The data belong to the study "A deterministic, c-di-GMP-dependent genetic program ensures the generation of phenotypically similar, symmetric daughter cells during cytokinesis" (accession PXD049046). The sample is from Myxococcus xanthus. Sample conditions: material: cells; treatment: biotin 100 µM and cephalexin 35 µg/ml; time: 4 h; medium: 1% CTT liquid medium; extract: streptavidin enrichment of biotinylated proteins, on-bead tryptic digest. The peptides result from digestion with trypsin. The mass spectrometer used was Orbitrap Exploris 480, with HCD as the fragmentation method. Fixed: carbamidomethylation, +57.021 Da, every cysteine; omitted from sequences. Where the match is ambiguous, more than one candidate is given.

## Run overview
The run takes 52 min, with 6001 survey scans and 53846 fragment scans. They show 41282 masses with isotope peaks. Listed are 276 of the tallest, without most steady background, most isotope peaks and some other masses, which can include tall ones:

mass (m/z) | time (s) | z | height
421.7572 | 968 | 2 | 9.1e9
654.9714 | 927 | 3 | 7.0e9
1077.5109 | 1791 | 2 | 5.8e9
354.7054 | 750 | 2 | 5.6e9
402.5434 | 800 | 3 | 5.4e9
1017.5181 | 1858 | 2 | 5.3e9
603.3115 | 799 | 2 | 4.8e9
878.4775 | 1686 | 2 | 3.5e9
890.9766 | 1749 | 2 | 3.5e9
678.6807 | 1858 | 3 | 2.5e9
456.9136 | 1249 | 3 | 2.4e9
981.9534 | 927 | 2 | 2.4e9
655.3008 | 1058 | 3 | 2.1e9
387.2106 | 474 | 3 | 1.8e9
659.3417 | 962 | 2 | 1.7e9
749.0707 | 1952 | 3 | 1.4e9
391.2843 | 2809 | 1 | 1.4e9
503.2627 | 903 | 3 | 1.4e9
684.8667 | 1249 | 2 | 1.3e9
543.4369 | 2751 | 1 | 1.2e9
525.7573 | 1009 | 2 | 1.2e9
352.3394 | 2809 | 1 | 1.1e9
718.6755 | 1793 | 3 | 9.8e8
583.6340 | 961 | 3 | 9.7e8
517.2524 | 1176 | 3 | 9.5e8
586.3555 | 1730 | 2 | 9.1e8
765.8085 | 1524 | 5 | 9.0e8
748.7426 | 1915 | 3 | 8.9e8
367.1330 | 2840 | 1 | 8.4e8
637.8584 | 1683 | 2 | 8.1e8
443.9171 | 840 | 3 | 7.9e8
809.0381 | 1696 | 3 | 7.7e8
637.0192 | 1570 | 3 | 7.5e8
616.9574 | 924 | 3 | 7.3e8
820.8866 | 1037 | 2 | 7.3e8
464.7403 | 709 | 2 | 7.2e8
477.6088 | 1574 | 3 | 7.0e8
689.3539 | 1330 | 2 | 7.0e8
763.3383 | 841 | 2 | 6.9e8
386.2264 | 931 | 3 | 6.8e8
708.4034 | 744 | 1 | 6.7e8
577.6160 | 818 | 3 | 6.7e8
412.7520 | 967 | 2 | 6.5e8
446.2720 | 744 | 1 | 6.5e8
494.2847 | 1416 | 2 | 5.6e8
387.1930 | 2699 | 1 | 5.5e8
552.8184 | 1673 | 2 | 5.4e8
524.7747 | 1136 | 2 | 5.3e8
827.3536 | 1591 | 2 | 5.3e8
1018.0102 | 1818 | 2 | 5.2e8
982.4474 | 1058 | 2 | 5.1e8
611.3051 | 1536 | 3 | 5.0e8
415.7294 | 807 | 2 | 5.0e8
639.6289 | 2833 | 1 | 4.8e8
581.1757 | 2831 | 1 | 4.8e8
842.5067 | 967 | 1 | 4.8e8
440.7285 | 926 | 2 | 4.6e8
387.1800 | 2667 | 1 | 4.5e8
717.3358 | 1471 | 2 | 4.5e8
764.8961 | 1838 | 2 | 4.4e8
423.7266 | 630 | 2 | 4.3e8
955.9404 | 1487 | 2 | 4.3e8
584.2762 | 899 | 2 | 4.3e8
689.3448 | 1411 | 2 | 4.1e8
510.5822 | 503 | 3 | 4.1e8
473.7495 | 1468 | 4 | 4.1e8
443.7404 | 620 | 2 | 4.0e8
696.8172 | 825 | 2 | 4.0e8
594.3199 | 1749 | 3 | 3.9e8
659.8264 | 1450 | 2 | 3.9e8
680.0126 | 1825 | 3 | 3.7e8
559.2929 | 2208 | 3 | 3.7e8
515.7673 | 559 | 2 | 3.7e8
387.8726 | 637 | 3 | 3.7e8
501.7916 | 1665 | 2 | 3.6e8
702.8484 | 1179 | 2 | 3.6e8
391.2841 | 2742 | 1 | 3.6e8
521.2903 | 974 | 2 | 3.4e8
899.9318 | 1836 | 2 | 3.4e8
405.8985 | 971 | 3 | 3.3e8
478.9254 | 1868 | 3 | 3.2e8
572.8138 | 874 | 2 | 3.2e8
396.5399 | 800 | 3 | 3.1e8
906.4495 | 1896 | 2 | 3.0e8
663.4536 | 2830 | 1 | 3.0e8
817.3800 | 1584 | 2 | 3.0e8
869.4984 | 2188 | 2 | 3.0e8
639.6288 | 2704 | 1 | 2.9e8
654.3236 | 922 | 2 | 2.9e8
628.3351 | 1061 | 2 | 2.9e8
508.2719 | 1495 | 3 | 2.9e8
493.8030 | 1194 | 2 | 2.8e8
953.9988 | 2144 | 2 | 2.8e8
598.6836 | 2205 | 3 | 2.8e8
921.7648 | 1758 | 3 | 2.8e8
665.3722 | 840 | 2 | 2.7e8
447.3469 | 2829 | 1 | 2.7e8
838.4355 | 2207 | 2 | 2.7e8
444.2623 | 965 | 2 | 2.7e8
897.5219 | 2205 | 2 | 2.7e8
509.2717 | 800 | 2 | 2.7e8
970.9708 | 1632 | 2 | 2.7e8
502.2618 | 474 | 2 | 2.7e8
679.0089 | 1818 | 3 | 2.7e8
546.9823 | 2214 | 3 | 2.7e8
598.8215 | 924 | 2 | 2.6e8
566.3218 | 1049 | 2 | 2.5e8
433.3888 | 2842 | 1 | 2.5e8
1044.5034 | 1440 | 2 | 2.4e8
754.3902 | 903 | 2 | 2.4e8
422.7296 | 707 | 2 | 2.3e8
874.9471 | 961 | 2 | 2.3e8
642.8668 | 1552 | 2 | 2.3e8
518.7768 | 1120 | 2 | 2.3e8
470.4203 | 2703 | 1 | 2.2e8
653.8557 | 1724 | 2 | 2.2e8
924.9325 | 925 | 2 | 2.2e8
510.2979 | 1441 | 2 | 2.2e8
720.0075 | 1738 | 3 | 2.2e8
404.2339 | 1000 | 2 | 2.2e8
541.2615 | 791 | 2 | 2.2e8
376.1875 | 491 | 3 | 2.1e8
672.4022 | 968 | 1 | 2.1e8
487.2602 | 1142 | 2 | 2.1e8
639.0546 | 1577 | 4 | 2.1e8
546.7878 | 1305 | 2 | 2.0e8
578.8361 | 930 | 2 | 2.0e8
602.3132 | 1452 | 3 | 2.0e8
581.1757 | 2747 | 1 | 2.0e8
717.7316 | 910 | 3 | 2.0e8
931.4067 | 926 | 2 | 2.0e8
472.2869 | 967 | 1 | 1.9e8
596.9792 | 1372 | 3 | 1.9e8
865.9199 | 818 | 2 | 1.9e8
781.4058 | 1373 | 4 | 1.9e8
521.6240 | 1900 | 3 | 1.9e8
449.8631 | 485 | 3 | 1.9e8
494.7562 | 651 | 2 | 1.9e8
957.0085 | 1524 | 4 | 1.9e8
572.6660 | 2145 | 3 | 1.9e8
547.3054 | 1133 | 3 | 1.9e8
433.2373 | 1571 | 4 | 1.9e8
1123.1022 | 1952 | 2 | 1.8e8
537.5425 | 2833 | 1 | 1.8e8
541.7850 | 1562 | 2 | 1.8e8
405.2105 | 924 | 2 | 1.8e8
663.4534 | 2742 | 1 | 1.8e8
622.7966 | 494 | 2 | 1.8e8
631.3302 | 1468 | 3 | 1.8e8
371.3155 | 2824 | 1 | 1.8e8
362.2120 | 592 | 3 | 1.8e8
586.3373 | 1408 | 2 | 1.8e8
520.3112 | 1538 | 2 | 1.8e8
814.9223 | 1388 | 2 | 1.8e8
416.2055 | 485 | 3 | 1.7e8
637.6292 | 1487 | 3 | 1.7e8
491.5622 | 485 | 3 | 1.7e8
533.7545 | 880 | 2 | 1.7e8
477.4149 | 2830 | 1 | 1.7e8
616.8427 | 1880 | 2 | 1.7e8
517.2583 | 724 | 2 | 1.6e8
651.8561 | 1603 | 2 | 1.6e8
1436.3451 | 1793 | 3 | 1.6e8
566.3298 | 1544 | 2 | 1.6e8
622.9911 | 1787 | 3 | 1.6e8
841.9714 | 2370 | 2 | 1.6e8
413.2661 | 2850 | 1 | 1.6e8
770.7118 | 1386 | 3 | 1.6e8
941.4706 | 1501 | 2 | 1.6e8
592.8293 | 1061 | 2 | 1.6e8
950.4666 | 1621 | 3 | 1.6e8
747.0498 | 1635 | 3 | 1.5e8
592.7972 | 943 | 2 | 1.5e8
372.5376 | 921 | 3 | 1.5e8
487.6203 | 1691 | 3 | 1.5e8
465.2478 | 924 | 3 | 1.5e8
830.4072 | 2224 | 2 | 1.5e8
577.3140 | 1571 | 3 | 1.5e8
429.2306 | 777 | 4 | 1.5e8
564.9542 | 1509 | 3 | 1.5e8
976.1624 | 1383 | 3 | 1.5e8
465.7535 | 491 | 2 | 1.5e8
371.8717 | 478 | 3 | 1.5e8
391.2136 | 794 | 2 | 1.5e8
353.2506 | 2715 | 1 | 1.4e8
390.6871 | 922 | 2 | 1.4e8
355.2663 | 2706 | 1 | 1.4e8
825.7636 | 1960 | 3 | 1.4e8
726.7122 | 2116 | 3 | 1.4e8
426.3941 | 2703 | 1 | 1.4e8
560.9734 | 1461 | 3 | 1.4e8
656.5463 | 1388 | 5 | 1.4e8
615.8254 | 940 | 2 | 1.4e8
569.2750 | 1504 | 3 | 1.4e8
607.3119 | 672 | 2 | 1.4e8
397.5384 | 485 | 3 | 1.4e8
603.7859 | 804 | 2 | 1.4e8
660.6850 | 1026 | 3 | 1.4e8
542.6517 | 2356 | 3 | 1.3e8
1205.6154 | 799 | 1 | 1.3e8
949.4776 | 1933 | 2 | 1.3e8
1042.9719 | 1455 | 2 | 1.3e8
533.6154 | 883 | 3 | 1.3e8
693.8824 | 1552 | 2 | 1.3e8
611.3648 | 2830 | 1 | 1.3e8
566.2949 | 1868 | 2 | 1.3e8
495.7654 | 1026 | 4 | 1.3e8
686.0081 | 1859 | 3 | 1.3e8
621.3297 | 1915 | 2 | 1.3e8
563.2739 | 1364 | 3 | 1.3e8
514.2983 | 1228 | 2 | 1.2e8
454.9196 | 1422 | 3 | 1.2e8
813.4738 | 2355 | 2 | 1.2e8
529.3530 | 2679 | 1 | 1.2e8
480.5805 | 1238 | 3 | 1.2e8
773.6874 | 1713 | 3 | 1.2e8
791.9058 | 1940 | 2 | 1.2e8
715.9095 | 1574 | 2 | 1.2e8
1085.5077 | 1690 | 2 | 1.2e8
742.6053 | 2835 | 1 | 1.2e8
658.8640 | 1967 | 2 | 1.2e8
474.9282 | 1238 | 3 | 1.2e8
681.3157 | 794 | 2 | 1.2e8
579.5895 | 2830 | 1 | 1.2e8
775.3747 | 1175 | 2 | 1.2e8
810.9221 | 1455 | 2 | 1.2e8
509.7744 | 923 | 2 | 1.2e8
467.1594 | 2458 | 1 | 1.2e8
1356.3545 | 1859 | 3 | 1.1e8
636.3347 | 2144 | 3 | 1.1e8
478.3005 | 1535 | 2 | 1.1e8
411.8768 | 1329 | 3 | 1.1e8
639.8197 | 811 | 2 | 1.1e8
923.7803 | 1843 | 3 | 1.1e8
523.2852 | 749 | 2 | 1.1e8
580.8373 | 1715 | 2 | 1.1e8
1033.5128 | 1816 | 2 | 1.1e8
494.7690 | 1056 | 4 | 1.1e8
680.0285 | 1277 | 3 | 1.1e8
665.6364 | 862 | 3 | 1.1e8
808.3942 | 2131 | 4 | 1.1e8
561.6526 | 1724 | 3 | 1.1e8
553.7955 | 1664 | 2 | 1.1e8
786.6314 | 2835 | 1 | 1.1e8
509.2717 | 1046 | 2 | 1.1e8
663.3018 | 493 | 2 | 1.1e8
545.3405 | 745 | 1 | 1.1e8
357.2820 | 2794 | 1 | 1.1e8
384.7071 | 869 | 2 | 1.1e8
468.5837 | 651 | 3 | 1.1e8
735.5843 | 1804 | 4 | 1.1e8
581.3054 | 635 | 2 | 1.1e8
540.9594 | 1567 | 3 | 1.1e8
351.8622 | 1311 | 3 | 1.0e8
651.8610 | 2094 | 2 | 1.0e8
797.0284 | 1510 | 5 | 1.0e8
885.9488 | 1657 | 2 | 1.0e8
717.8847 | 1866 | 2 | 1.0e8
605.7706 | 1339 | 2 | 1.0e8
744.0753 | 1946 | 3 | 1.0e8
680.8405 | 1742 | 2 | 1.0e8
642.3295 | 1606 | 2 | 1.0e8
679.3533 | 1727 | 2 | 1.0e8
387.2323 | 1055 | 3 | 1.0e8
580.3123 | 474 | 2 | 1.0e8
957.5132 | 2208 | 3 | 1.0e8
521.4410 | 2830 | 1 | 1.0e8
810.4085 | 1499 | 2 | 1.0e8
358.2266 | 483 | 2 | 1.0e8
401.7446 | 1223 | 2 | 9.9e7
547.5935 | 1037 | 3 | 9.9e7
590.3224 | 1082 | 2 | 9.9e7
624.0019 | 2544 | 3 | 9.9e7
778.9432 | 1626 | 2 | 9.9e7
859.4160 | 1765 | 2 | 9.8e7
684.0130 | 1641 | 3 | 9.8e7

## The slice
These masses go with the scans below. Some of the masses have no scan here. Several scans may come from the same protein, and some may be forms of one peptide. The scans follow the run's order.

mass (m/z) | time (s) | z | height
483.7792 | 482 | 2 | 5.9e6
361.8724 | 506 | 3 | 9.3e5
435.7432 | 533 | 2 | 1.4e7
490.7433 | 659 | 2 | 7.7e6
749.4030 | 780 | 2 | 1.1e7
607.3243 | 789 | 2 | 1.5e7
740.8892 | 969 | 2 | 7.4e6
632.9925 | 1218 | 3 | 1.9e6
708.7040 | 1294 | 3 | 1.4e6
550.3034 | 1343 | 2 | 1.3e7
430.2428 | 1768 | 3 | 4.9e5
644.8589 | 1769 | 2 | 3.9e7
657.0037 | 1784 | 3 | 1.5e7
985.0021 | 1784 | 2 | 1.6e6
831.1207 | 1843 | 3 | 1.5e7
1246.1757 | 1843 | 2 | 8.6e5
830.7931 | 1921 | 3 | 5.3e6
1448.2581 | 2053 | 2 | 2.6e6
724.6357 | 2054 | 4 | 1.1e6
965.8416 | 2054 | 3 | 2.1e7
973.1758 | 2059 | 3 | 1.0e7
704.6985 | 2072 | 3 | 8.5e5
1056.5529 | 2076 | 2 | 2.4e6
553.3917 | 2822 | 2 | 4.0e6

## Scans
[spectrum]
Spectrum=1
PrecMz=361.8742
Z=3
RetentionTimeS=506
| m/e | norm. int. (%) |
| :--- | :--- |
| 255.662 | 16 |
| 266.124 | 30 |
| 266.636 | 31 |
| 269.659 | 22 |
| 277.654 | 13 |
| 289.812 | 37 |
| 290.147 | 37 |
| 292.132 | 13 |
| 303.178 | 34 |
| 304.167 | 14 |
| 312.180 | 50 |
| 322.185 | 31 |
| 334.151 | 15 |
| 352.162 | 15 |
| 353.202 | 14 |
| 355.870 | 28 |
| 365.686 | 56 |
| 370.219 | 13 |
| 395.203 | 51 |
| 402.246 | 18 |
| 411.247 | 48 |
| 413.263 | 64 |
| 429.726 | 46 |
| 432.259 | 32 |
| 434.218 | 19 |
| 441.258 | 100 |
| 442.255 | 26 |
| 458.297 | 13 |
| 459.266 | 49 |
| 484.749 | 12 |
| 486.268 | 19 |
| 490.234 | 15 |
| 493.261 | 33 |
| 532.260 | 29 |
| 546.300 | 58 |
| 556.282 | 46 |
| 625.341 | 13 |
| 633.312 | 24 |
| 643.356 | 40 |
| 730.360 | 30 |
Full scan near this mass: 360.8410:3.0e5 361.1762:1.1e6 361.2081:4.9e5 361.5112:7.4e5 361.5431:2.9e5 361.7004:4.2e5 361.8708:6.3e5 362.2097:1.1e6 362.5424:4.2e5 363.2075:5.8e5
Peptide: GRVGAPSGVQR, 0.90
From: Zinc finger/thioredoxin putative domain-containing protein (MXAN_5813, Q1D073)
Matched peaks: 269.659 b6(2+); 303.178 y2; 304.167 b7-H2O(2+); 322.185 y6(2+); 355.870 prec-H2O(3+); 370.219 b4; 402.246 y3; 413.263 a5; 441.258 b5; 459.266 y4; 546.300 y5; 625.341 b7; 643.356 y6

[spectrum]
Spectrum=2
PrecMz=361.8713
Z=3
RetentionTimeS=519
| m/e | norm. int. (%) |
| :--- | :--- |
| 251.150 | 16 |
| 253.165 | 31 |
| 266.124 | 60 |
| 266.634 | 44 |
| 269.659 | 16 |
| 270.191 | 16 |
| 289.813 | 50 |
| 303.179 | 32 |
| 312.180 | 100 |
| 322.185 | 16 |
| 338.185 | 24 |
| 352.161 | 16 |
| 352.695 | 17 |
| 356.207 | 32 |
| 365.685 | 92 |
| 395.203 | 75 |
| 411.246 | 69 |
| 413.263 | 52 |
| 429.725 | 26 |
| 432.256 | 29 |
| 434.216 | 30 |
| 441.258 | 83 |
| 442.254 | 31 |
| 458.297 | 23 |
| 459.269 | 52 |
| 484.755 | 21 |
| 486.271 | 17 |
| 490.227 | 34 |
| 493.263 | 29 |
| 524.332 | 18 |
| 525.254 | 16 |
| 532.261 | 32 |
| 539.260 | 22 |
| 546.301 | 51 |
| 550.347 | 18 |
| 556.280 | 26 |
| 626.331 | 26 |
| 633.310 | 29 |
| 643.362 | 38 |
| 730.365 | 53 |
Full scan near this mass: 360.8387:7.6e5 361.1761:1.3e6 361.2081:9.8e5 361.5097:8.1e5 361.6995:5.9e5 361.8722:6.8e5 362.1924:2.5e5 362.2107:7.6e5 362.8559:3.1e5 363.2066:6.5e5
The same precursor as scan 1 and at about the same time. Shared peaks include scan 1's b5, b6(2+), y2, y4 and y5.
Peptide: GRVGAPSGVQR, 0.75; or none of these, 0.25
From: Zinc finger/thioredoxin putative domain-containing protein (MXAN_5813, Q1D073), if the peptide is right
Matched peaks: 269.659 b6(2+); 303.179 y2; 413.263 a5; 441.258 b5; 459.269 y4; 546.301 y5; 626.331 y6-NH3

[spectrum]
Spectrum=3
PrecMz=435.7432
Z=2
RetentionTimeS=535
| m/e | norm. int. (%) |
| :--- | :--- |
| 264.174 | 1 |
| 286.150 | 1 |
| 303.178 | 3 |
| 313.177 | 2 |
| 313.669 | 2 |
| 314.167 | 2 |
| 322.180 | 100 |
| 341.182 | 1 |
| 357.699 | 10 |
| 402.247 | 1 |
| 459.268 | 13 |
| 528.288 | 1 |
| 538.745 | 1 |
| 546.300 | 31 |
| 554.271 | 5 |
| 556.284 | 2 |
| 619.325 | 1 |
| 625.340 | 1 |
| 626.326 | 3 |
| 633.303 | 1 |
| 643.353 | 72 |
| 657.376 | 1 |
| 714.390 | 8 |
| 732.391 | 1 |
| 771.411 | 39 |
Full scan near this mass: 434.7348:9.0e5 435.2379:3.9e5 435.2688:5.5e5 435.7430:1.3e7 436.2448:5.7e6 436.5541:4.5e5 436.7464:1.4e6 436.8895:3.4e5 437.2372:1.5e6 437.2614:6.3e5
Against scan 1, the neutral mass is about 213.13 Da lighter. Shared peaks include that scan's y2, y3, y4, y5, y6 and y6(2+).
Peptide: VGAPSGVQR, 0.99
From: Zinc finger/thioredoxin putative domain-containing protein (MXAN_5813, Q1D073)
Matched peaks: 286.150 y2-NH3; 303.178 y2; 313.177 y6-H2O(2+); 313.669 y6-NH3(2+); 322.180 y6(2+); 341.182 PSGV internal; 357.699 y7(2+); 402.247 y3; 459.268 y4; 528.288 y5-H2O; 546.300 y5; 625.340 y6-H2O; 626.326 y6-NH3; 643.353 y6; 714.390 y7; 771.411 y8

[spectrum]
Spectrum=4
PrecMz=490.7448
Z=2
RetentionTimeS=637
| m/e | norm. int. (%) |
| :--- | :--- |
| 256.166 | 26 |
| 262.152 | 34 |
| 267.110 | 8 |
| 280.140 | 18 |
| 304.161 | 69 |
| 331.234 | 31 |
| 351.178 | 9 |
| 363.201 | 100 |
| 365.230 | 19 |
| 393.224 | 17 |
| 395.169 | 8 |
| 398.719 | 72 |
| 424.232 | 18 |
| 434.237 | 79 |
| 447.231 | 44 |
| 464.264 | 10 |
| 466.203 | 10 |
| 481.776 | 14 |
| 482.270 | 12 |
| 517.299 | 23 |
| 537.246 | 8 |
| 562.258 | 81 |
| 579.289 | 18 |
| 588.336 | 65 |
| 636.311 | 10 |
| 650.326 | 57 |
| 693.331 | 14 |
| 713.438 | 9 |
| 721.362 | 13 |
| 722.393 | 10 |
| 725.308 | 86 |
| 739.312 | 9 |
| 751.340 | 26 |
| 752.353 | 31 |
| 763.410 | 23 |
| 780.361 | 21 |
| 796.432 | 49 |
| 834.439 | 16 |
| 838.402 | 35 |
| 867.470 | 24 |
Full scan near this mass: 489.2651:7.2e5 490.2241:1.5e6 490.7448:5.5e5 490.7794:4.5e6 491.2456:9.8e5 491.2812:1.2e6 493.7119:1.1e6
Peptide: AALYDGSQR, 0.99
From: Zinc finger/thioredoxin putative domain-containing protein (MXAN_5813, Q1D073)
Matched peaks: 256.166 b3; 447.231 y4; 562.258 y5; 838.402 y7
Likely interfering peptide: IAAHAADLAK [z=2] - 331.234 y3; 393.224 b4; 464.264 b5; 517.299 y5; 588.336 y6; 650.326 b7; 763.410 b8; 796.432 y8; 867.470 y9

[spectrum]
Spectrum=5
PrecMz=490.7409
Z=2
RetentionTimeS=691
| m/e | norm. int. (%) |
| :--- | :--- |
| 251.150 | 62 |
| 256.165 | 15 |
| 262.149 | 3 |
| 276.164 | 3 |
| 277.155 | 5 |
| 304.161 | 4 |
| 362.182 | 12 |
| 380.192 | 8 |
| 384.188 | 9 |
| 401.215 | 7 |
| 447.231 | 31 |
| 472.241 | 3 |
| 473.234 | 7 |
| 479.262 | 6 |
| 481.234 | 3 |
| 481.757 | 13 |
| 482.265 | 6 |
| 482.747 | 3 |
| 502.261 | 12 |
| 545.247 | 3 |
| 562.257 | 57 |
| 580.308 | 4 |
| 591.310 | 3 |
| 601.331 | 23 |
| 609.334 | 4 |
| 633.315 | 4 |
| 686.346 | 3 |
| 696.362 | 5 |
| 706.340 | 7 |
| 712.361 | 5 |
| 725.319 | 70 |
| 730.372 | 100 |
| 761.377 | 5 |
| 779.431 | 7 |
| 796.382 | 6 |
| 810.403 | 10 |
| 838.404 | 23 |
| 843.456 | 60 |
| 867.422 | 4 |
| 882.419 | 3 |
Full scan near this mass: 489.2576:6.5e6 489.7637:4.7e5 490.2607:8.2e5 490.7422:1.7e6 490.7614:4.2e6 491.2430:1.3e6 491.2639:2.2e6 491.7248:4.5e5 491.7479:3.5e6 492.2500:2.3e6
The same precursor as scan 4. The peaks in common include that scan's b3, y4, y5 and y7.
Peptide: AALYDGSQR, 0.90
From: Zinc finger/thioredoxin putative domain-containing protein (MXAN_5813, Q1D073)
Matched peaks: 256.165 b3; 401.215 b4-H2O; 447.231 y4; 562.257 y5; 725.319 y6; 838.404 y7
Likely interfering peptide: HLEVTPER [z=2] - 251.150 b2; 304.161 y2; 380.192 b3; 479.262 b4; 502.261 y4; 580.308 b5; 601.331 y5; 730.372 y6; 843.456 y7

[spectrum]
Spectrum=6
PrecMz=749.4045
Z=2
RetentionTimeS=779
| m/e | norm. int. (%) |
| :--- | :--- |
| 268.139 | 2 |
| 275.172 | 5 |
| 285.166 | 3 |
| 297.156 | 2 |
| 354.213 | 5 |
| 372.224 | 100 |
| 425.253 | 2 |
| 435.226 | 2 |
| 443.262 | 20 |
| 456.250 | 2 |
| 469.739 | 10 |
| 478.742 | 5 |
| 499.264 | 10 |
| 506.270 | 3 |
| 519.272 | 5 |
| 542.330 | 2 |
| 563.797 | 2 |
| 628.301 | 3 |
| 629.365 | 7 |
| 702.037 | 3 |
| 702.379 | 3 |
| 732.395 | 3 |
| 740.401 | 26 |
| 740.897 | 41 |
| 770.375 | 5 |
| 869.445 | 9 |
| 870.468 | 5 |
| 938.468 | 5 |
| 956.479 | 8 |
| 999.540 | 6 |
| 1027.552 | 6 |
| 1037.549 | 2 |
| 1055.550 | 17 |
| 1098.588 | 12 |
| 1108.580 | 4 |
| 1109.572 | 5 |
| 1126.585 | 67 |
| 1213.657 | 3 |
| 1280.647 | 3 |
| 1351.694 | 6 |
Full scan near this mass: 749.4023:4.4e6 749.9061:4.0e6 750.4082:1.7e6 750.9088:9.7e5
Peptide: QRVDEAAVSVAPGAK, 0.99
From: Zinc finger/thioredoxin putative domain-containing protein (MXAN_5813, Q1D073)
Matched peaks: 268.139 b2-NH3; 275.172 y3; 285.166 b2; 297.156 APGA internal; 354.213 y4-H2O; 372.224 y4; 435.226 b8(2+); 443.262 y5; 469.739 b9-H2O(2+); 478.742 b9(2+); 499.264 b4; 519.272 b10-H2O(2+); 542.330 y6; 563.797 b11(2+); 628.301 b5; 629.365 y7; 740.401 prec-H2O(2+); 740.897 prec-NH3(2+); 770.375 b7; 869.445 b8; 938.468 b9-H2O; 956.479 b9; 999.540 y11; 1027.552 a10; 1037.549 b10-H2O; 1055.550 b10; 1098.588 a11; 1108.580 b11-H2O; 1109.572 b11-NH3; 1126.585 b11; 1213.657 y13; 1280.647 b13; 1351.694 b14

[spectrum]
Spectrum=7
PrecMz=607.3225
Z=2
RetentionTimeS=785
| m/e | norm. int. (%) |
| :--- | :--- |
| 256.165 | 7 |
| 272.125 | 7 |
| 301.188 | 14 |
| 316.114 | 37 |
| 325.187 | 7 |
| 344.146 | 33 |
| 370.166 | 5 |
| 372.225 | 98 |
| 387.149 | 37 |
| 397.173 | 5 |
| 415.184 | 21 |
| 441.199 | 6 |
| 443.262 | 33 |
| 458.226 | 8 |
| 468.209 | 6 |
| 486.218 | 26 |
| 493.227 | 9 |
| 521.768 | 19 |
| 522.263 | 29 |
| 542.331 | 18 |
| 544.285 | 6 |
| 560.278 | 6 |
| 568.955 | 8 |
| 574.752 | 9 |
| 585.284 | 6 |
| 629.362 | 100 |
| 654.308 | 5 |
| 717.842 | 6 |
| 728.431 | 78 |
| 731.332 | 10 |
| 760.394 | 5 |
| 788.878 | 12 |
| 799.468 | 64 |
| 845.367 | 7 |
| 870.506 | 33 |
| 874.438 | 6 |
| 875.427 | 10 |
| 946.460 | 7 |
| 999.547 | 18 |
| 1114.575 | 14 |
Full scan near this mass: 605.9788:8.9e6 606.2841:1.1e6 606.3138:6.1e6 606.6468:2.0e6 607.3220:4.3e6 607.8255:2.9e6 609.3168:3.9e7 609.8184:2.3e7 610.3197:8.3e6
Against scan 6, the neutral mass is about 284.16 Da lighter. Recurring here: that scan's y4, y5, y6, y7 and y11. Moved by the same mass: scan 6's b5 to 344.146 (b3 here), b7 to 486.218 (b5 here), b8 to 585.284 (b6 here).
Peptide: VDEAAVSVAPGAK, 0.99
From: Zinc finger/thioredoxin putative domain-containing protein (MXAN_5813, Q1D073)
Matched peaks: 272.125 EAA internal; 316.114 DEA internal; 325.187 VAPG internal; 344.146 b3; 372.225 y4; 387.149 DEAA internal; 397.173 b4-H2O; 415.184 b4; 443.262 y5; 458.226 a5; 468.209 b5-H2O; 486.218 b5; 542.331 y6; 585.284 b6; 629.362 y7; 654.308 b7-H2O; 728.431 y8; 799.468 y9; 870.506 y10; 999.547 y11; 1114.575 y12

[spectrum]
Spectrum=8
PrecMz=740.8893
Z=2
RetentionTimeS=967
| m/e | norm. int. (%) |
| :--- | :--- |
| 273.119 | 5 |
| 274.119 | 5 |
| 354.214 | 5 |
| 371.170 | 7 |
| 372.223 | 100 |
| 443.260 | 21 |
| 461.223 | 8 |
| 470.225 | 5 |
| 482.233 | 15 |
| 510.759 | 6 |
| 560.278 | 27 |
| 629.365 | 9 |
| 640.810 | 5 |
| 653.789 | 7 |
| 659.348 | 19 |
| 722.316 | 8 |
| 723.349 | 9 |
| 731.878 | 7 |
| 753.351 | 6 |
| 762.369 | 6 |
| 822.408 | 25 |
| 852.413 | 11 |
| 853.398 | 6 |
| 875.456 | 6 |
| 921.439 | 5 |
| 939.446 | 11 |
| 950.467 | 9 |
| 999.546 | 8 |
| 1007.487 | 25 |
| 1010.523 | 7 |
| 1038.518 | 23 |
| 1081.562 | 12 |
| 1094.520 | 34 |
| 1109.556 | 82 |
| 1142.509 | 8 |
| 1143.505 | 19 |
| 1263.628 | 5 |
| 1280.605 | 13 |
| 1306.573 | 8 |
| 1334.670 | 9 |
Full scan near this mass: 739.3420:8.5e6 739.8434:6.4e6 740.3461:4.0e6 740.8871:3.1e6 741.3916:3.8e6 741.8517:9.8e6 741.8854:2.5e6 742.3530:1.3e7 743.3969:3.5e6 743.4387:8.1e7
Relative to scan 6, the neutral mass is about 17.03 Da lighter. Recurring here: scan 6's y4, y5, y7 and y11. Moved by the same mass, divided by the ion's charge: that scan's b4 to 482.233, b7 to 753.351, b8 to 852.413, b9 to 939.446, b9(2+) to 470.225.
Peptide: (-17.03)-QRVDEAAVSVAPGAK, 0.99
From: Zinc finger/thioredoxin putative domain-containing protein (MXAN_5813, Q1D073)
Matched peaks: 354.214 y4-H2O; 372.223 y4; 443.260 y5; 461.223 b9-H2O(2+); 470.225 b9(2+); 482.233 b4; 510.759 b10-H2O(2+); 629.365 y7; 731.878 prec-H2O(2+); 753.351 b7; 852.413 b8; 921.439 b9-H2O; 939.446 b9; 999.546 y11; 1010.523 a10; 1038.518 b10; 1081.562 a11; 1109.556 b11; 1263.628 b13; 1334.670 b14

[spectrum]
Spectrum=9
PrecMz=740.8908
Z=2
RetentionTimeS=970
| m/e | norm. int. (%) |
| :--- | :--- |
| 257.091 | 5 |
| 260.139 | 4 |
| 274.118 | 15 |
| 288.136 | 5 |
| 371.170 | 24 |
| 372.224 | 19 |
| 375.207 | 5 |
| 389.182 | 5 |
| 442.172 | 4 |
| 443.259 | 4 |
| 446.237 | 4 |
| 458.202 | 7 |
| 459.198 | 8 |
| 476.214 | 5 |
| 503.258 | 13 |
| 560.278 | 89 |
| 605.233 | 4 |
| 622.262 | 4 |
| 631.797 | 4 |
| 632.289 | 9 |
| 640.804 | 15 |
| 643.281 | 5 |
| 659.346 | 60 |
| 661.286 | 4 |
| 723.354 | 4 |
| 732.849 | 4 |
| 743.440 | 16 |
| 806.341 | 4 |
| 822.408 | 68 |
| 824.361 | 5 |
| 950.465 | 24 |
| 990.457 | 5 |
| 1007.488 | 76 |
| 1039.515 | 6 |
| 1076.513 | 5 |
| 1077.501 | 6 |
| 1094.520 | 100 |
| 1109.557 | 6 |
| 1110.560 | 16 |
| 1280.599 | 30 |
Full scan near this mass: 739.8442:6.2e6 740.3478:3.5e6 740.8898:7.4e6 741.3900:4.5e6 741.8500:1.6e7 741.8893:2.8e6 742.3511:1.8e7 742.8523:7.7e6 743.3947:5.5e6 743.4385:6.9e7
Same precursor as scan 8 and at about the same time. Shared peaks include scan 8's b11, y4 and y5.
Peptide: (-17.03)-QRVDEAAVSVAPGAK, 0.60; or none of these, 0.40
From: Zinc finger/thioredoxin putative domain-containing protein (MXAN_5813, Q1D073), if the peptide is right
Matched peaks: 372.224 y4; 443.259 y5; 1109.557 b11

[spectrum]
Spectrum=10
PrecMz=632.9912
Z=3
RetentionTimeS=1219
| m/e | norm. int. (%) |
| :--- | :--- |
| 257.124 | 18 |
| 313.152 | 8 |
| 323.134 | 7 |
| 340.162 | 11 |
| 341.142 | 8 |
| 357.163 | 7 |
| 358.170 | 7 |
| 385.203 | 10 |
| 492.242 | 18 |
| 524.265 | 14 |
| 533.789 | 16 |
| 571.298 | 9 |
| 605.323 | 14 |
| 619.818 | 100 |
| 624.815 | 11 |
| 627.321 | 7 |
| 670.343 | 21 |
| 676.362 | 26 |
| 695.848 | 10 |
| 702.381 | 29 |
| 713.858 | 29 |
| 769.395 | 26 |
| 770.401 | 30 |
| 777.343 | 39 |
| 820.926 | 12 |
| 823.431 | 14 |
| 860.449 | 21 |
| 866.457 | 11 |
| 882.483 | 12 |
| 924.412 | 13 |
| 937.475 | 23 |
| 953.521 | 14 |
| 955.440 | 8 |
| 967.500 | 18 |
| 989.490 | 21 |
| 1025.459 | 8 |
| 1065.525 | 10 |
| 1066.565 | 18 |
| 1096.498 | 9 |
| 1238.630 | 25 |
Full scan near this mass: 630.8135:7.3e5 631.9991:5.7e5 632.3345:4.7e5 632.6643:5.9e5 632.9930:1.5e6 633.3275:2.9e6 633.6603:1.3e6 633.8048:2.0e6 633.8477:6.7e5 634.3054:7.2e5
Peptide: ANATLSTPGMAIHEVGTAR, 0.99
From: Oxidoreductase (BHS09_00615, A0AAE6FUU0)
Matched peaks: 257.124 b3; 340.162 b4-H2O; 341.142 b4-NH3; 358.170 b4; 385.203 y7(2+); 571.298 y11(2+); 619.818 y12(2+); 627.321 prec-NH3(3+); 670.343 y13(2+); 713.858 y14(2+); 769.395 y7; 770.401 y15(2+); 820.926 y16(2+); 882.483 y8; 953.521 y9; 1238.630 y12
Likely interfering peptide: SLQNFAISTER [z=2] - 492.242 y4; 605.323 y5; 676.362 y6; 823.431 y7; 937.475 y8; 1065.525 y9

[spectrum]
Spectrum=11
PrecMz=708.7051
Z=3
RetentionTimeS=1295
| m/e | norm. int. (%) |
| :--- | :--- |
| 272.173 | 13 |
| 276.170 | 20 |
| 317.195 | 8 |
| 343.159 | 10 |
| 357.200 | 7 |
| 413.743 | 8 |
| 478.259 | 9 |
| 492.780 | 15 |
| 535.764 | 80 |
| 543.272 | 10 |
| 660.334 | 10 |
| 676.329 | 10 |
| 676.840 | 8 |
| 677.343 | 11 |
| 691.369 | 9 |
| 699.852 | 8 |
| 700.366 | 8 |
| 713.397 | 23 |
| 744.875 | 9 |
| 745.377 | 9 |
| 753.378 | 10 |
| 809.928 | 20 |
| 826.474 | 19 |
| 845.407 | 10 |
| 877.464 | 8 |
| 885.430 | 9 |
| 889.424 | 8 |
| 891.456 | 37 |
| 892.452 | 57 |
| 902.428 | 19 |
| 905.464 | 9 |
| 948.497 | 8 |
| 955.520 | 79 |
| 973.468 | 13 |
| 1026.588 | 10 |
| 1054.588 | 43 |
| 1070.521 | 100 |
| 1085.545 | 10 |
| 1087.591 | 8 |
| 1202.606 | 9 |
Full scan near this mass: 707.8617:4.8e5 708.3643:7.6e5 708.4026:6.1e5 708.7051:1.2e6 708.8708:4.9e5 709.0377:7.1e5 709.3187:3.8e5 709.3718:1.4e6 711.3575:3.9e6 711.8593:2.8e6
Peptide: ARVESVALEVPAGGQVEDAAR, 0.90
From: Peptidase M17 (BHS09_23575, A0AAE6KTU8)
Matched peaks: 317.195 y3; 357.200 b7(2+); 413.743 b8(2+); 478.259 b9(2+); 535.764 y11(2+); 660.334 y6; 713.397 b7; 826.474 b8; 845.407 y8; 902.428 y9; 955.520 b9; 973.468 y10; 1026.588 a10; 1054.588 b10; 1070.521 y11

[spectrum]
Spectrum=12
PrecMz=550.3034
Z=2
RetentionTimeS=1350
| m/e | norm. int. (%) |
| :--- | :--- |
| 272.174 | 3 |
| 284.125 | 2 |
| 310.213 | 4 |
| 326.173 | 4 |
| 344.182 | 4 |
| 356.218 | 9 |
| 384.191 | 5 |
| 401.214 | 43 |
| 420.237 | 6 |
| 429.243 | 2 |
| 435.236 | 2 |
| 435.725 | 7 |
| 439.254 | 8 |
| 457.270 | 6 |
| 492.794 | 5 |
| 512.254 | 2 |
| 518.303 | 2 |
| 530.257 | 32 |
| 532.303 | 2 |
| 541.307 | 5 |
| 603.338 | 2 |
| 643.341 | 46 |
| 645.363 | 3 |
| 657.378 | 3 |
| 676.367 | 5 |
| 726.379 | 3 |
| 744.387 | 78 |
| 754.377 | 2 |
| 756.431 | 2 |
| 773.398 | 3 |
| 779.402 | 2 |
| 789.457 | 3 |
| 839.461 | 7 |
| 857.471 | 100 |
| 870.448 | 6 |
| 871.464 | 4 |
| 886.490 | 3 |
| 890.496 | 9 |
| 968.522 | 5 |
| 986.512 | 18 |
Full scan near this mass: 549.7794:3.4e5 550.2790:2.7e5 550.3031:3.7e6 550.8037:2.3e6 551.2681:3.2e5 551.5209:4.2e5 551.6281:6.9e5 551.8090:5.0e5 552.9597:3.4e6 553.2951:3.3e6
Peptide: LELTLEPER, 0.99
From: Zinc finger/thioredoxin putative domain-containing protein (MXAN_5813, Q1D073)
Matched peaks: 326.173 ELT-H2O internal; 344.182 ELT internal; 356.218 b3; 384.191 y3-NH3; 401.214 y3; 420.237 y7-H2O(2+); 429.243 y7(2+); 439.254 b4-H2O; 457.270 b4; 530.257 y4; 643.341 y5; 726.379 y6-H2O; 744.387 y6; 839.461 y7-H2O; 857.471 y7; 986.512 y8

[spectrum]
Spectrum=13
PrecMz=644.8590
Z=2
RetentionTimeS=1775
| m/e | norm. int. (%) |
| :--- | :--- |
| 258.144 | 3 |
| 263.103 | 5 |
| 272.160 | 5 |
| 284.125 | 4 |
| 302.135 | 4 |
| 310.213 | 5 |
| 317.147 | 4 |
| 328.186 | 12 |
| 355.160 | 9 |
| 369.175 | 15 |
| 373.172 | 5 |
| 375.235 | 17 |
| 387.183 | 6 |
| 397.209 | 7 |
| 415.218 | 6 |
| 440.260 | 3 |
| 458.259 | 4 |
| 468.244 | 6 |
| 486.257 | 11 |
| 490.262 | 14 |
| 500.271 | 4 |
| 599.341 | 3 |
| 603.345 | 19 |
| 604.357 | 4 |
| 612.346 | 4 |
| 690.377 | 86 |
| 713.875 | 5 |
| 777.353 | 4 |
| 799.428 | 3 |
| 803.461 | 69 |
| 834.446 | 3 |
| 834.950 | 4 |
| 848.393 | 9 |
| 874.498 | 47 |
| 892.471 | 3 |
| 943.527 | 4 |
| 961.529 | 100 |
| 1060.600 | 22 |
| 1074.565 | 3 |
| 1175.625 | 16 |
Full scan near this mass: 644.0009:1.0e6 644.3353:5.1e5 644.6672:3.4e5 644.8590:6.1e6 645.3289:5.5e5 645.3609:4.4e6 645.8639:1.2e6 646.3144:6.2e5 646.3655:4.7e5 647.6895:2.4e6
Peptide: LDVSALSLDSLR, 0.99
From: Zinc finger/thioredoxin putative domain-containing protein (MXAN_5813, Q1D073)
Matched peaks: 258.144 VSA internal; 272.160 SAL internal; 284.125 DVS-H2O internal; 302.135 DVS internal; 328.186 b3; 373.172 DVSA internal; 375.235 y3; 397.209 b4-H2O; 415.218 b4; 458.259 a5; 468.244 b5-H2O; 486.257 b5; 490.262 y4; 599.341 b6; 603.345 y5; 690.377 y6; 803.461 y7; 874.498 y8; 943.527 y9-H2O; 961.529 y9; 1060.600 y10; 1175.625 y11

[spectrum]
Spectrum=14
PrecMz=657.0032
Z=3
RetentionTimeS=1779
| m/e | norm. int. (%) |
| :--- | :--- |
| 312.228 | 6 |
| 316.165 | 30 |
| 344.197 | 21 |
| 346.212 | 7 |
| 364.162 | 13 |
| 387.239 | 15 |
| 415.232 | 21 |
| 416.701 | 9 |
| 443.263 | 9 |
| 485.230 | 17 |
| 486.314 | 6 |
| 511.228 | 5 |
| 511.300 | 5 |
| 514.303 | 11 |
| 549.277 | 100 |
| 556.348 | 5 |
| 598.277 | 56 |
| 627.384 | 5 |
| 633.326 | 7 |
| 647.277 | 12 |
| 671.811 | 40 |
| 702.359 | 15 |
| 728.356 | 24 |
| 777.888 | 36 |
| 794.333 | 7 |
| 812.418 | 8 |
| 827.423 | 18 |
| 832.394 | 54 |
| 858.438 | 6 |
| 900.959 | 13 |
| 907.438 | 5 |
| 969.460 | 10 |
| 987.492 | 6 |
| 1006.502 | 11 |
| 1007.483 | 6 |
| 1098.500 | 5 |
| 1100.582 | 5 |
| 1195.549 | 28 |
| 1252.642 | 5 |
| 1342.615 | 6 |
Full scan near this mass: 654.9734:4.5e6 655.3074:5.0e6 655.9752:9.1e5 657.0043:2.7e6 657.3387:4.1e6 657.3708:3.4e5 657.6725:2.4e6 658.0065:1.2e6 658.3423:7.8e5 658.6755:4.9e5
Peptide: APFVVIFPEHPADPGGYR, 0.99
From: Zinc finger/thioredoxin putative domain-containing protein (MXAN_5813, Q1D073)
Matched peaks: 312.228 VVI internal; 316.165 b3; 344.197 PFV internal; 346.212 FVV internal; 364.162 PEH internal; 387.239 a4; 415.232 b4; 416.701 y8(2+); 443.263 PFVV internal; 485.230 y9(2+); 511.228 FPEH internal; 514.303 b5; 549.277 y5; 556.348 PFVVI internal; 598.277 y11(2+); 627.384 b6; 633.326 y17(3+); 647.277 y6-NH3; 671.811 y12(2+); 728.356 y13(2+); 777.888 y14(2+); 827.423 y15(2+); 832.394 y8; 900.959 y16(2+); 969.460 y9; 1098.500 y10; 1195.549 y11; 1342.615 y12

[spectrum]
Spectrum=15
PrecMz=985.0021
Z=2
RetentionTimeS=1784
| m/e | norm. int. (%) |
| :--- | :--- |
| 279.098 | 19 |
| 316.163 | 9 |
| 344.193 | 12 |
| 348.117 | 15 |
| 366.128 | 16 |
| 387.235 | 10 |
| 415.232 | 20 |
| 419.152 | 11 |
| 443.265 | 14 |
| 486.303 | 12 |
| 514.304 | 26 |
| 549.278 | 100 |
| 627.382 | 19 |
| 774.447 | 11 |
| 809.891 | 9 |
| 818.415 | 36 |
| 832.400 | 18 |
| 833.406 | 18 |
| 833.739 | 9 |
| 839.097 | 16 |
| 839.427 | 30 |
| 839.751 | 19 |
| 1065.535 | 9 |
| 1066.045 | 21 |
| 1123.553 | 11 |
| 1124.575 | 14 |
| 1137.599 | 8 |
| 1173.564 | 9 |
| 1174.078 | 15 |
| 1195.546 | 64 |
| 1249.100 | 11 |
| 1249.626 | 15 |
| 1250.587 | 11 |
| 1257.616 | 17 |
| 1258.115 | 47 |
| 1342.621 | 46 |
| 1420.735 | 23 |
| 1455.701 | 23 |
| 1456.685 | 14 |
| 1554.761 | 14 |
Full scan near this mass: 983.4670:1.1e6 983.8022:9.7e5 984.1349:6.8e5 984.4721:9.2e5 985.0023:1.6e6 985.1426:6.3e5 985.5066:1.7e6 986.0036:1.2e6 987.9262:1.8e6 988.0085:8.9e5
The same neutral mass as scan 14, at another charge and at about the same time. Shared peaks include scan 14's b3, b4, b5, b6, y5, y8, y11 and y12.
Peptide: APFVVIFPEHPADPGGYR, 0.90
From: Zinc finger/thioredoxin putative domain-containing protein (MXAN_5813, Q1D073)
Matched peaks: 316.163 b3; 344.193 PFV internal; 415.232 b4; 443.265 PFVV internal; 486.303 a5; 514.304 b5; 549.278 y5; 627.382 b6; 774.447 b7; 818.415 y15-H2O(2+); 832.400 y8; 833.406 y8+i; 1137.599 b10; 1195.546 y11; 1342.621 y12; 1420.735 b13; 1455.701 y13; 1554.761 y14

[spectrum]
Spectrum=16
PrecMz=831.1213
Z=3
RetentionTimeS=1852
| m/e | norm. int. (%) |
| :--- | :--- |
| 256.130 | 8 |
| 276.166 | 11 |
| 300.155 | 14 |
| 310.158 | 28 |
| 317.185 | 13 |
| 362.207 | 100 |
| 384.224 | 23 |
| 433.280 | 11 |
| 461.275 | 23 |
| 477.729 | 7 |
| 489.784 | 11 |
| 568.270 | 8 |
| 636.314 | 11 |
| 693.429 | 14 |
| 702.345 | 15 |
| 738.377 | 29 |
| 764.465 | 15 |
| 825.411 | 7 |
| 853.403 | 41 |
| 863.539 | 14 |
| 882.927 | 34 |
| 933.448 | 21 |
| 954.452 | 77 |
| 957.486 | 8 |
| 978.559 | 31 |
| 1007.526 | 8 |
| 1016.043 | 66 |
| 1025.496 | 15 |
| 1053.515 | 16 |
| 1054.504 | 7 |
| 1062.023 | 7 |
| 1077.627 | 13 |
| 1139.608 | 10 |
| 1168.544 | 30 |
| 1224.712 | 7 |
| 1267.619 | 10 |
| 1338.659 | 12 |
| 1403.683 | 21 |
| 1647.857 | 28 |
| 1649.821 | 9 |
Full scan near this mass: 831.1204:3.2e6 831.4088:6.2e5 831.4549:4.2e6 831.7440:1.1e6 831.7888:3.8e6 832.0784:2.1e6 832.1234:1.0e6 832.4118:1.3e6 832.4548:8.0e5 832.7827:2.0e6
Peptide: TLFVPASKPLVAVDVTN(+0.98)GLYETR, 0.99
From: Zinc finger/thioredoxin putative domain-containing protein (MXAN_5813, Q1D073)
Matched peaks: 256.130 PAS internal; 276.166 y2; 362.207 b3; 384.224 PASK internal; 433.280 a4; 461.275 b4; 477.729 y8(2+); 568.270 y4; 738.377 y6; 853.403 y7; 954.452 y8; 1007.526 y19-NH3(2+); 1016.043 y19(2+); 1053.515 y9; 1168.544 y10; 1267.619 y11; 1338.659 y12; 1647.857 y15

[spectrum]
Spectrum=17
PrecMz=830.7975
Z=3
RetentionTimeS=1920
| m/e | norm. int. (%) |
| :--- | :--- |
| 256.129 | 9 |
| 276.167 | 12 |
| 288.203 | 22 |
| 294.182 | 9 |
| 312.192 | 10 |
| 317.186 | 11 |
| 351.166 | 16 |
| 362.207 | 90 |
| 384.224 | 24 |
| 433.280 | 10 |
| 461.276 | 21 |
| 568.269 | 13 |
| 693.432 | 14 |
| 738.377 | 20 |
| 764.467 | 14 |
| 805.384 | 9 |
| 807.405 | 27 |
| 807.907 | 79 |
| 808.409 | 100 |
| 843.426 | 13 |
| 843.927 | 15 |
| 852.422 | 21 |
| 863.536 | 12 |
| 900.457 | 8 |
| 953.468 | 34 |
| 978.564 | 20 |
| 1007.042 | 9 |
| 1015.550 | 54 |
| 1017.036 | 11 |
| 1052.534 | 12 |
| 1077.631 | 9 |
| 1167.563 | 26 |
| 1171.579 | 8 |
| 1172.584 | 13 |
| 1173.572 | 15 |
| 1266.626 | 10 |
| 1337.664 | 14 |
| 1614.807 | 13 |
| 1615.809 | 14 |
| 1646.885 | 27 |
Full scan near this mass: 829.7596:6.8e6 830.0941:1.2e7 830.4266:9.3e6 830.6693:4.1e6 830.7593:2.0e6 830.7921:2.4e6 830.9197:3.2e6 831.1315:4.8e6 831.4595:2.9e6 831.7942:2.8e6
Relative to scan 16, this peptide measures about 0.97 Da lighter. Shared peaks include scan 16's b3, b4, y2, y4 and y6. Moved by the same mass: that scan's y7 to 852.422, y8 to 953.468, y9 to 1052.534, y10 to 1167.563, y11 to 1266.626.
Peptide: TLFVPASKPLVAVDVTNGLYETR, 0.90
From: Zinc finger/thioredoxin putative domain-containing protein (MXAN_5813, Q1D073)
Matched peaks: 256.129 PAS internal; 276.167 y2; 362.207 b3; 384.224 PASK internal; 433.280 a4; 461.276 b4; 568.269 y4; 738.377 y6; 852.422 y7; 953.468 y8; 1007.042 y19-NH3(2+); 1015.550 y19(2+); 1052.534 y9; 1167.563 y10; 1266.626 y11; 1337.664 y12; 1646.885 y15

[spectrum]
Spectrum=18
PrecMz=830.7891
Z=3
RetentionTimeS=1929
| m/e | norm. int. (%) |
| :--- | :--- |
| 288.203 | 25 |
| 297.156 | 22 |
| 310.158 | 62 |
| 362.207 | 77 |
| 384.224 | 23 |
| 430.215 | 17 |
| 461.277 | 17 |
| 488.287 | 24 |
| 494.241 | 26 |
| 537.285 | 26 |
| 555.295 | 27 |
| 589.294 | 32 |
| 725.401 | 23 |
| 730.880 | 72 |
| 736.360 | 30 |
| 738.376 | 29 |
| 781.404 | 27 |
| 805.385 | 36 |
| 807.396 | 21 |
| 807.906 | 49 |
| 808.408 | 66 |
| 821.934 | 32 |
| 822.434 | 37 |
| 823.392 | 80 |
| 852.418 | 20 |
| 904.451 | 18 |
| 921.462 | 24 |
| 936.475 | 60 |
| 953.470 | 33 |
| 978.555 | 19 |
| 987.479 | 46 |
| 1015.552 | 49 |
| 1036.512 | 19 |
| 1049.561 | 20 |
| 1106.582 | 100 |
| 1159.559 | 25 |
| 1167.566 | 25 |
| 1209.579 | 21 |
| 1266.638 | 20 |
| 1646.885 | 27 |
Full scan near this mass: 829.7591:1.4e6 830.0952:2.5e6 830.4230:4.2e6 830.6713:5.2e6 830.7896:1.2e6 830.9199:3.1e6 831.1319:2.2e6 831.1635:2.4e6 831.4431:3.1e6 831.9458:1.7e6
The same precursor as scan 17 and at about the same time. Shared peaks include that scan's b4, y6, y7, y8, y10, y11, y15 and y19(2+).
Peptide: TLFVPASKPLVAVDVTNGLYETR, 0.90
From: Zinc finger/thioredoxin putative domain-containing protein (MXAN_5813, Q1D073)
Matched peaks: 362.207 b3; 384.224 PASK internal; 461.277 b4; 738.376 y6; 852.418 y7; 953.470 y8; 1015.552 y19(2+); 1167.566 y10; 1266.638 y11; 1646.885 y15

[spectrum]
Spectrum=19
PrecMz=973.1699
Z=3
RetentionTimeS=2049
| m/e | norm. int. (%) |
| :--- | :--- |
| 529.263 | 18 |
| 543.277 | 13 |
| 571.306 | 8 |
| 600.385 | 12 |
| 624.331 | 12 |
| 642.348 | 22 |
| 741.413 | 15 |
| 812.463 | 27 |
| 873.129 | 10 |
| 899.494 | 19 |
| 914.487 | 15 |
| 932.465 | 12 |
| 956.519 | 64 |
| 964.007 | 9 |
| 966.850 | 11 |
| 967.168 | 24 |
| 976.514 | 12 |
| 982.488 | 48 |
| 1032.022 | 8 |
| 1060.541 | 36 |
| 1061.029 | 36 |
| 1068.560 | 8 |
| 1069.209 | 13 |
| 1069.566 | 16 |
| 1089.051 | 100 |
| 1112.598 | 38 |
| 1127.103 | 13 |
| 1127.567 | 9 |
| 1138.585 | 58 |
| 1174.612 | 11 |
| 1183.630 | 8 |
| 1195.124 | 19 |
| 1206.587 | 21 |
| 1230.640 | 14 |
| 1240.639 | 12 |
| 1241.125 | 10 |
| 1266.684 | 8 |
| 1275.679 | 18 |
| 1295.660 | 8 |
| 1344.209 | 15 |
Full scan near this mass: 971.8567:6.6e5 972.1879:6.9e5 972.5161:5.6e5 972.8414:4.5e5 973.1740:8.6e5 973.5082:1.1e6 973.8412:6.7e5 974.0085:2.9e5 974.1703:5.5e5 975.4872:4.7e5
Peptide: VASAEALVGGVPTPEELYGVGSPDAAVALR and a sodium ion in place of a proton (+21.982 Da), position not fixed by the fragments, 0.40; or none of these, 0.60
From: Zinc finger/thioredoxin putative domain-containing protein (MXAN_5813, Q1D073), if the peptide is right
Matched peaks: 529.263 b6; 600.385 y6; 624.331 b7-H2O; 642.348 b7; 741.413 b8; 812.463 y8; 899.494 y9; 956.519 y10; 967.168 prec-H2O(3+); 982.488 y19(2+); 1032.022 y20(2+); 1060.541 y21(2+); 1089.051 y22(2+); 1112.598 y12; 1138.585 y23(2+); 1195.124 y24(2+); 1230.640 y25(2+); 1275.679 y13

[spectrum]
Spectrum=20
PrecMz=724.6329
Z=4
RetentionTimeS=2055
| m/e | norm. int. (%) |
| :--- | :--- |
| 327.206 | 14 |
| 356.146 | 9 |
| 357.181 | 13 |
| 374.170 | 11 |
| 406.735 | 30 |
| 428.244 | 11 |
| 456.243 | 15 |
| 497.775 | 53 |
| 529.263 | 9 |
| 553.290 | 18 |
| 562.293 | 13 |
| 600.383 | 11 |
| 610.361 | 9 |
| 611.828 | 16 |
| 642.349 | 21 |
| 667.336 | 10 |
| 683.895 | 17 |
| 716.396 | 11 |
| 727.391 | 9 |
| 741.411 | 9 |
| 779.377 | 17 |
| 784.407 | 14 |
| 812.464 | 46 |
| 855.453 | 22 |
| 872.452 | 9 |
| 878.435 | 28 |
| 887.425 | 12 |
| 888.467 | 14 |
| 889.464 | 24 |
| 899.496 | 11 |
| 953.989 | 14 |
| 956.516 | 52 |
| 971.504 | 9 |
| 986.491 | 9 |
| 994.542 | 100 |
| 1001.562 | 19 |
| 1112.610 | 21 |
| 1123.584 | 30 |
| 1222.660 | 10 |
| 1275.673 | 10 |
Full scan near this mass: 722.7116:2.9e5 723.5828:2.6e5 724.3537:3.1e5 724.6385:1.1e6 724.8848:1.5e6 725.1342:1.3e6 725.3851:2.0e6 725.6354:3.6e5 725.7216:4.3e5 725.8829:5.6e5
Peptide: VASAEALVGGVPTPEELYGVGSPDAAVALR, 0.90
From: Zinc finger/thioredoxin putative domain-containing protein (MXAN_5813, Q1D073)
Matched peaks: 327.206 LVGG internal; 356.146 PEE internal; 357.181 DAAV internal; 406.735 y8(2+); 529.263 b6; 600.383 y6; 642.349 b7; 741.411 b8; 812.464 y8; 855.453 b10; 872.452 y17(2+); 899.496 y9; 956.516 y10; 971.504 y19(2+); 1112.610 y12; 1275.673 y13

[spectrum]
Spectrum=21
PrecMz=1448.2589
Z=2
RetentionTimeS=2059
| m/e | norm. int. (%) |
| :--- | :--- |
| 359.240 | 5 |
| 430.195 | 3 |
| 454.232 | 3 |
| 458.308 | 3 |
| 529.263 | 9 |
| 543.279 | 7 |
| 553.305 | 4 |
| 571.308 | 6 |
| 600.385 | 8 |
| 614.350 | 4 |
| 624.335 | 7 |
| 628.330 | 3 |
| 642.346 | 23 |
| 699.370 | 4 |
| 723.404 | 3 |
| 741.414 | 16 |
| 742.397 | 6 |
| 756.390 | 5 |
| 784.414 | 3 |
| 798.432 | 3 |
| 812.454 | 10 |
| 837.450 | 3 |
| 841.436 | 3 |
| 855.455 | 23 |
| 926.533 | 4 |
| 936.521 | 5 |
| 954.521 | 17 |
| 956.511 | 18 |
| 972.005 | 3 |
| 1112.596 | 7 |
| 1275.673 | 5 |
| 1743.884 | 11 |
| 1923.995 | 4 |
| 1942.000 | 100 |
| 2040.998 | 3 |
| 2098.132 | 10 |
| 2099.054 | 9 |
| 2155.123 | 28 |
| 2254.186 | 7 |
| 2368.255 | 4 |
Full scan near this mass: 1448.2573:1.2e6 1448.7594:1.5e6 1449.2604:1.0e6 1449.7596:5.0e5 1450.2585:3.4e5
Same neutral mass as scan 20, in a different charge state and at about the same time. Recurring here: scan 20's b7, b8, b10, y6, y8, y10, y12 and y13.
Peptide: VASAEALVGGVPTPEELYGVGSPDAAVALR, 0.90
From: Zinc finger/thioredoxin putative domain-containing protein (MXAN_5813, Q1D073)
Matched peaks: 359.240 y3; 454.232 PDAAV internal; 458.308 y4; 529.263 b6; 600.385 y6; 614.350 a7; 624.335 b7-H2O; 642.346 b7; 723.404 b8-H2O; 741.414 b8; 798.432 b9; 812.454 y8; 837.450 b10-H2O; 855.455 b10; 926.533 a11; 936.521 b11-H2O; 954.521 b11; 956.511 y10; 1112.596 y12; 1275.673 y13; 1743.884 y17; 1923.995 y19-H2O; 1942.000 y19; 2155.123 y22; 2254.186 y23

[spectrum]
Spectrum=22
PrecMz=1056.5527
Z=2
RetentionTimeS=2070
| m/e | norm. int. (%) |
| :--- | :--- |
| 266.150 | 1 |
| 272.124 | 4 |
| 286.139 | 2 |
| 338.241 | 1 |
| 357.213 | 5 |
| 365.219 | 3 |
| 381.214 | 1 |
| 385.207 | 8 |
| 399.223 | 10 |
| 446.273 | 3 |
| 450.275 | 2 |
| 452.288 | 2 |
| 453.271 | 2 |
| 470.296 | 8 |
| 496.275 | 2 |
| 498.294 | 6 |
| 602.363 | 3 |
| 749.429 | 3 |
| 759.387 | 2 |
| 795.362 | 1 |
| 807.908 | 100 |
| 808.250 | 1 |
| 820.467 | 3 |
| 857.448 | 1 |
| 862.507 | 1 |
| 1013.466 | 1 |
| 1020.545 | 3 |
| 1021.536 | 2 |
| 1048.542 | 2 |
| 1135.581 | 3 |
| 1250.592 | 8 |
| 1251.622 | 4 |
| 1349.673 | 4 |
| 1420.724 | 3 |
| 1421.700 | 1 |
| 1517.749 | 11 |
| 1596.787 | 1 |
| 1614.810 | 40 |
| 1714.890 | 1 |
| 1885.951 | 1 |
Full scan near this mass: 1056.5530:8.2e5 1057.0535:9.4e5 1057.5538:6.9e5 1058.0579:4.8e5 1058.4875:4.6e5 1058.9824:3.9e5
Peptide: LLGDVPPAVDDAEAFGVTLGR, 0.99
From: Zinc finger/thioredoxin putative domain-containing protein (MXAN_5813, Q1D073)
Matched peaks: 266.150 PPA internal; 272.124 GDV internal; 286.139 LGD internal; 365.219 VPPA internal; 381.214 b4-H2O; 385.207 LGDV internal; 399.223 b4; 446.273 y4; 470.296 a5; 498.294 b5; 602.363 y6; 749.429 y7; 759.387 y15(2+); 807.908 y16(2+); 820.467 y8; 857.448 y17(2+); 862.507 b9; 1020.545 y10; 1135.581 y11; 1250.592 y12; 1349.673 y13; 1420.724 y14; 1517.749 y15; 1596.787 y16-H2O; 1614.810 y16; 1885.951 y19

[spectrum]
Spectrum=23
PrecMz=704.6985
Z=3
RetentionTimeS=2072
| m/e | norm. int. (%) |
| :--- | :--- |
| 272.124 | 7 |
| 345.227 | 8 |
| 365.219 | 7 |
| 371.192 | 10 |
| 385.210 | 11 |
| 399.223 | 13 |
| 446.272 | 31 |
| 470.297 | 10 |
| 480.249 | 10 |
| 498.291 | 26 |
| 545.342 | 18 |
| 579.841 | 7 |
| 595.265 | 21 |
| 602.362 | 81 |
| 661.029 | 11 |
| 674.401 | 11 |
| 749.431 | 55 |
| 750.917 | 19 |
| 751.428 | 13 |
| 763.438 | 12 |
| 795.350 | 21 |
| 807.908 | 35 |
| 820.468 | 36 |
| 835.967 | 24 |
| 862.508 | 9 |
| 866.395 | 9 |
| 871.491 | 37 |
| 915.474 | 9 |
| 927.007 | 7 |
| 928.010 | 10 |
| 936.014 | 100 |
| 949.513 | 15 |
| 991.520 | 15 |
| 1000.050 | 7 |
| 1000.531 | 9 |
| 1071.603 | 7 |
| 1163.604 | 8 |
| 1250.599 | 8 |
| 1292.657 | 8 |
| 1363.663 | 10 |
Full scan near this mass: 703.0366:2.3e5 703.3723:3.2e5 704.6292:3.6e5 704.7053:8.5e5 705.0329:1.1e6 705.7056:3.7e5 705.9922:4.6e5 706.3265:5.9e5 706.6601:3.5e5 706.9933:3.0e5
The same neutral mass as scan 22, in a different charge state and at about the same time. Recurring here: scan 22's b5, b9, y4, y6, y7, y8, y12 and y16(2+).
Peptide: LLGDVPPAVDDAEAFGVTLGR, 0.90
From: Zinc finger/thioredoxin putative domain-containing protein (MXAN_5813, Q1D073)
Matched peaks: 272.124 GDV internal; 345.227 y3; 365.219 VPPA internal; 385.210 LGDV internal; 399.223 b4; 446.272 y4; 470.297 a5; 480.249 PPAVD internal; 498.291 b5; 545.342 y5; 602.362 y6; 749.431 y7; 763.438 b8; 807.908 y16(2+); 820.468 y8; 862.508 b9; 949.513 y9; 1163.604 b12; 1250.599 y12; 1292.657 b13; 1363.663 b14

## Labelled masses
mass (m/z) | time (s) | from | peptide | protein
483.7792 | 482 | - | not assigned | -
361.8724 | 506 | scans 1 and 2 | GRVGAPSGVQR | Zinc finger/thioredoxin putative domain-containing protein (Q1D073)
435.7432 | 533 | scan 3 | VGAPSGVQR | Zinc finger/thioredoxin putative domain-containing protein (Q1D073)
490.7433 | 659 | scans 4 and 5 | AALYDGSQR | Zinc finger/thioredoxin putative domain-containing protein (Q1D073)
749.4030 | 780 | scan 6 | QRVDEAAVSVAPGAK | Zinc finger/thioredoxin putative domain-containing protein (Q1D073)
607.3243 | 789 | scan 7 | VDEAAVSVAPGAK | Zinc finger/thioredoxin putative domain-containing protein (Q1D073)
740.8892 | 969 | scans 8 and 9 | (-17.03)-QRVDEAAVSVAPGAK | Zinc finger/thioredoxin putative domain-containing protein (Q1D073)
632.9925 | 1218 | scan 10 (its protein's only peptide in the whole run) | ANATLSTPGMAIHEVGTAR | Oxidoreductase (A0AAE6FUU0) (rests on one peptide)
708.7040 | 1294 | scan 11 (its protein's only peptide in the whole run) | ARVESVALEVPAGGQVEDAAR | Peptidase M17 (A0AAE6KTU8) (rests on one peptide)
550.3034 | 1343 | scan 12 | LELTLEPER | Zinc finger/thioredoxin putative domain-containing protein (Q1D073)
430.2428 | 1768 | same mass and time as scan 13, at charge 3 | LDVSALSLDSLR | Zinc finger/thioredoxin putative domain-containing protein (Q1D073)
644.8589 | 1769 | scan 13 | LDVSALSLDSLR | Zinc finger/thioredoxin putative domain-containing protein (Q1D073)
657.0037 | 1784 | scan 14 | APFVVIFPEHPADPGGYR | Zinc finger/thioredoxin putative domain-containing protein (Q1D073)
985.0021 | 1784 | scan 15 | APFVVIFPEHPADPGGYR | Zinc finger/thioredoxin putative domain-containing protein (Q1D073)
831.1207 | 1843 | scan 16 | TLFVPASKPLVAVDVTN(+0.98)GLYETR | Zinc finger/thioredoxin putative domain-containing protein (Q1D073)
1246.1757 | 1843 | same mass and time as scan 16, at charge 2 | TLFVPASKPLVAVDVTN(+0.98)GLYETR | Zinc finger/thioredoxin putative domain-containing protein (Q1D073)
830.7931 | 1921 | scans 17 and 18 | TLFVPASKPLVAVDVTNGLYETR | Zinc finger/thioredoxin putative domain-containing protein (Q1D073)
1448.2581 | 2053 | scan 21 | VASAEALVGGVPTPEELYGVGSPDAAVALR | Zinc finger/thioredoxin putative domain-containing protein (Q1D073)
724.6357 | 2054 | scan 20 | VASAEALVGGVPTPEELYGVGSPDAAVALR | Zinc finger/thioredoxin putative domain-containing protein (Q1D073)
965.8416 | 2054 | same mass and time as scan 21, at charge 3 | VASAEALVGGVPTPEELYGVGSPDAAVALR | Zinc finger/thioredoxin putative domain-containing protein (Q1D073)
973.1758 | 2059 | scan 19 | VASAEALVGGVPTPEELYGVGSPDAAVALR and a sodium ion in place of a proton (+21.982 Da), position not fixed by the fragments (only a guess) | Zinc finger/thioredoxin putative domain-containing protein (Q1D073), if the peptide is right
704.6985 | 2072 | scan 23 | LLGDVPPAVDDAEAFGVTLGR | Zinc finger/thioredoxin putative domain-containing protein (Q1D073)
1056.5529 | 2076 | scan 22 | LLGDVPPAVDDAEAFGVTLGR | Zinc finger/thioredoxin putative domain-containing protein (Q1D073)
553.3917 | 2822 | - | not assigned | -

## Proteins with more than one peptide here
- Scans 1, 3, 4, 5, 6, 7, 8, 12, 13, 14, 15, 16, 17, 18, 20, 21, 22 and 23: 11 peptides of Zinc finger/thioredoxin putative domain-containing protein (MXAN_5813, Q1D073). These scans cover residues 537-566, 636-670 and 696-776 of its 787 residues. Scans 2, 9 and 19 may belong here too.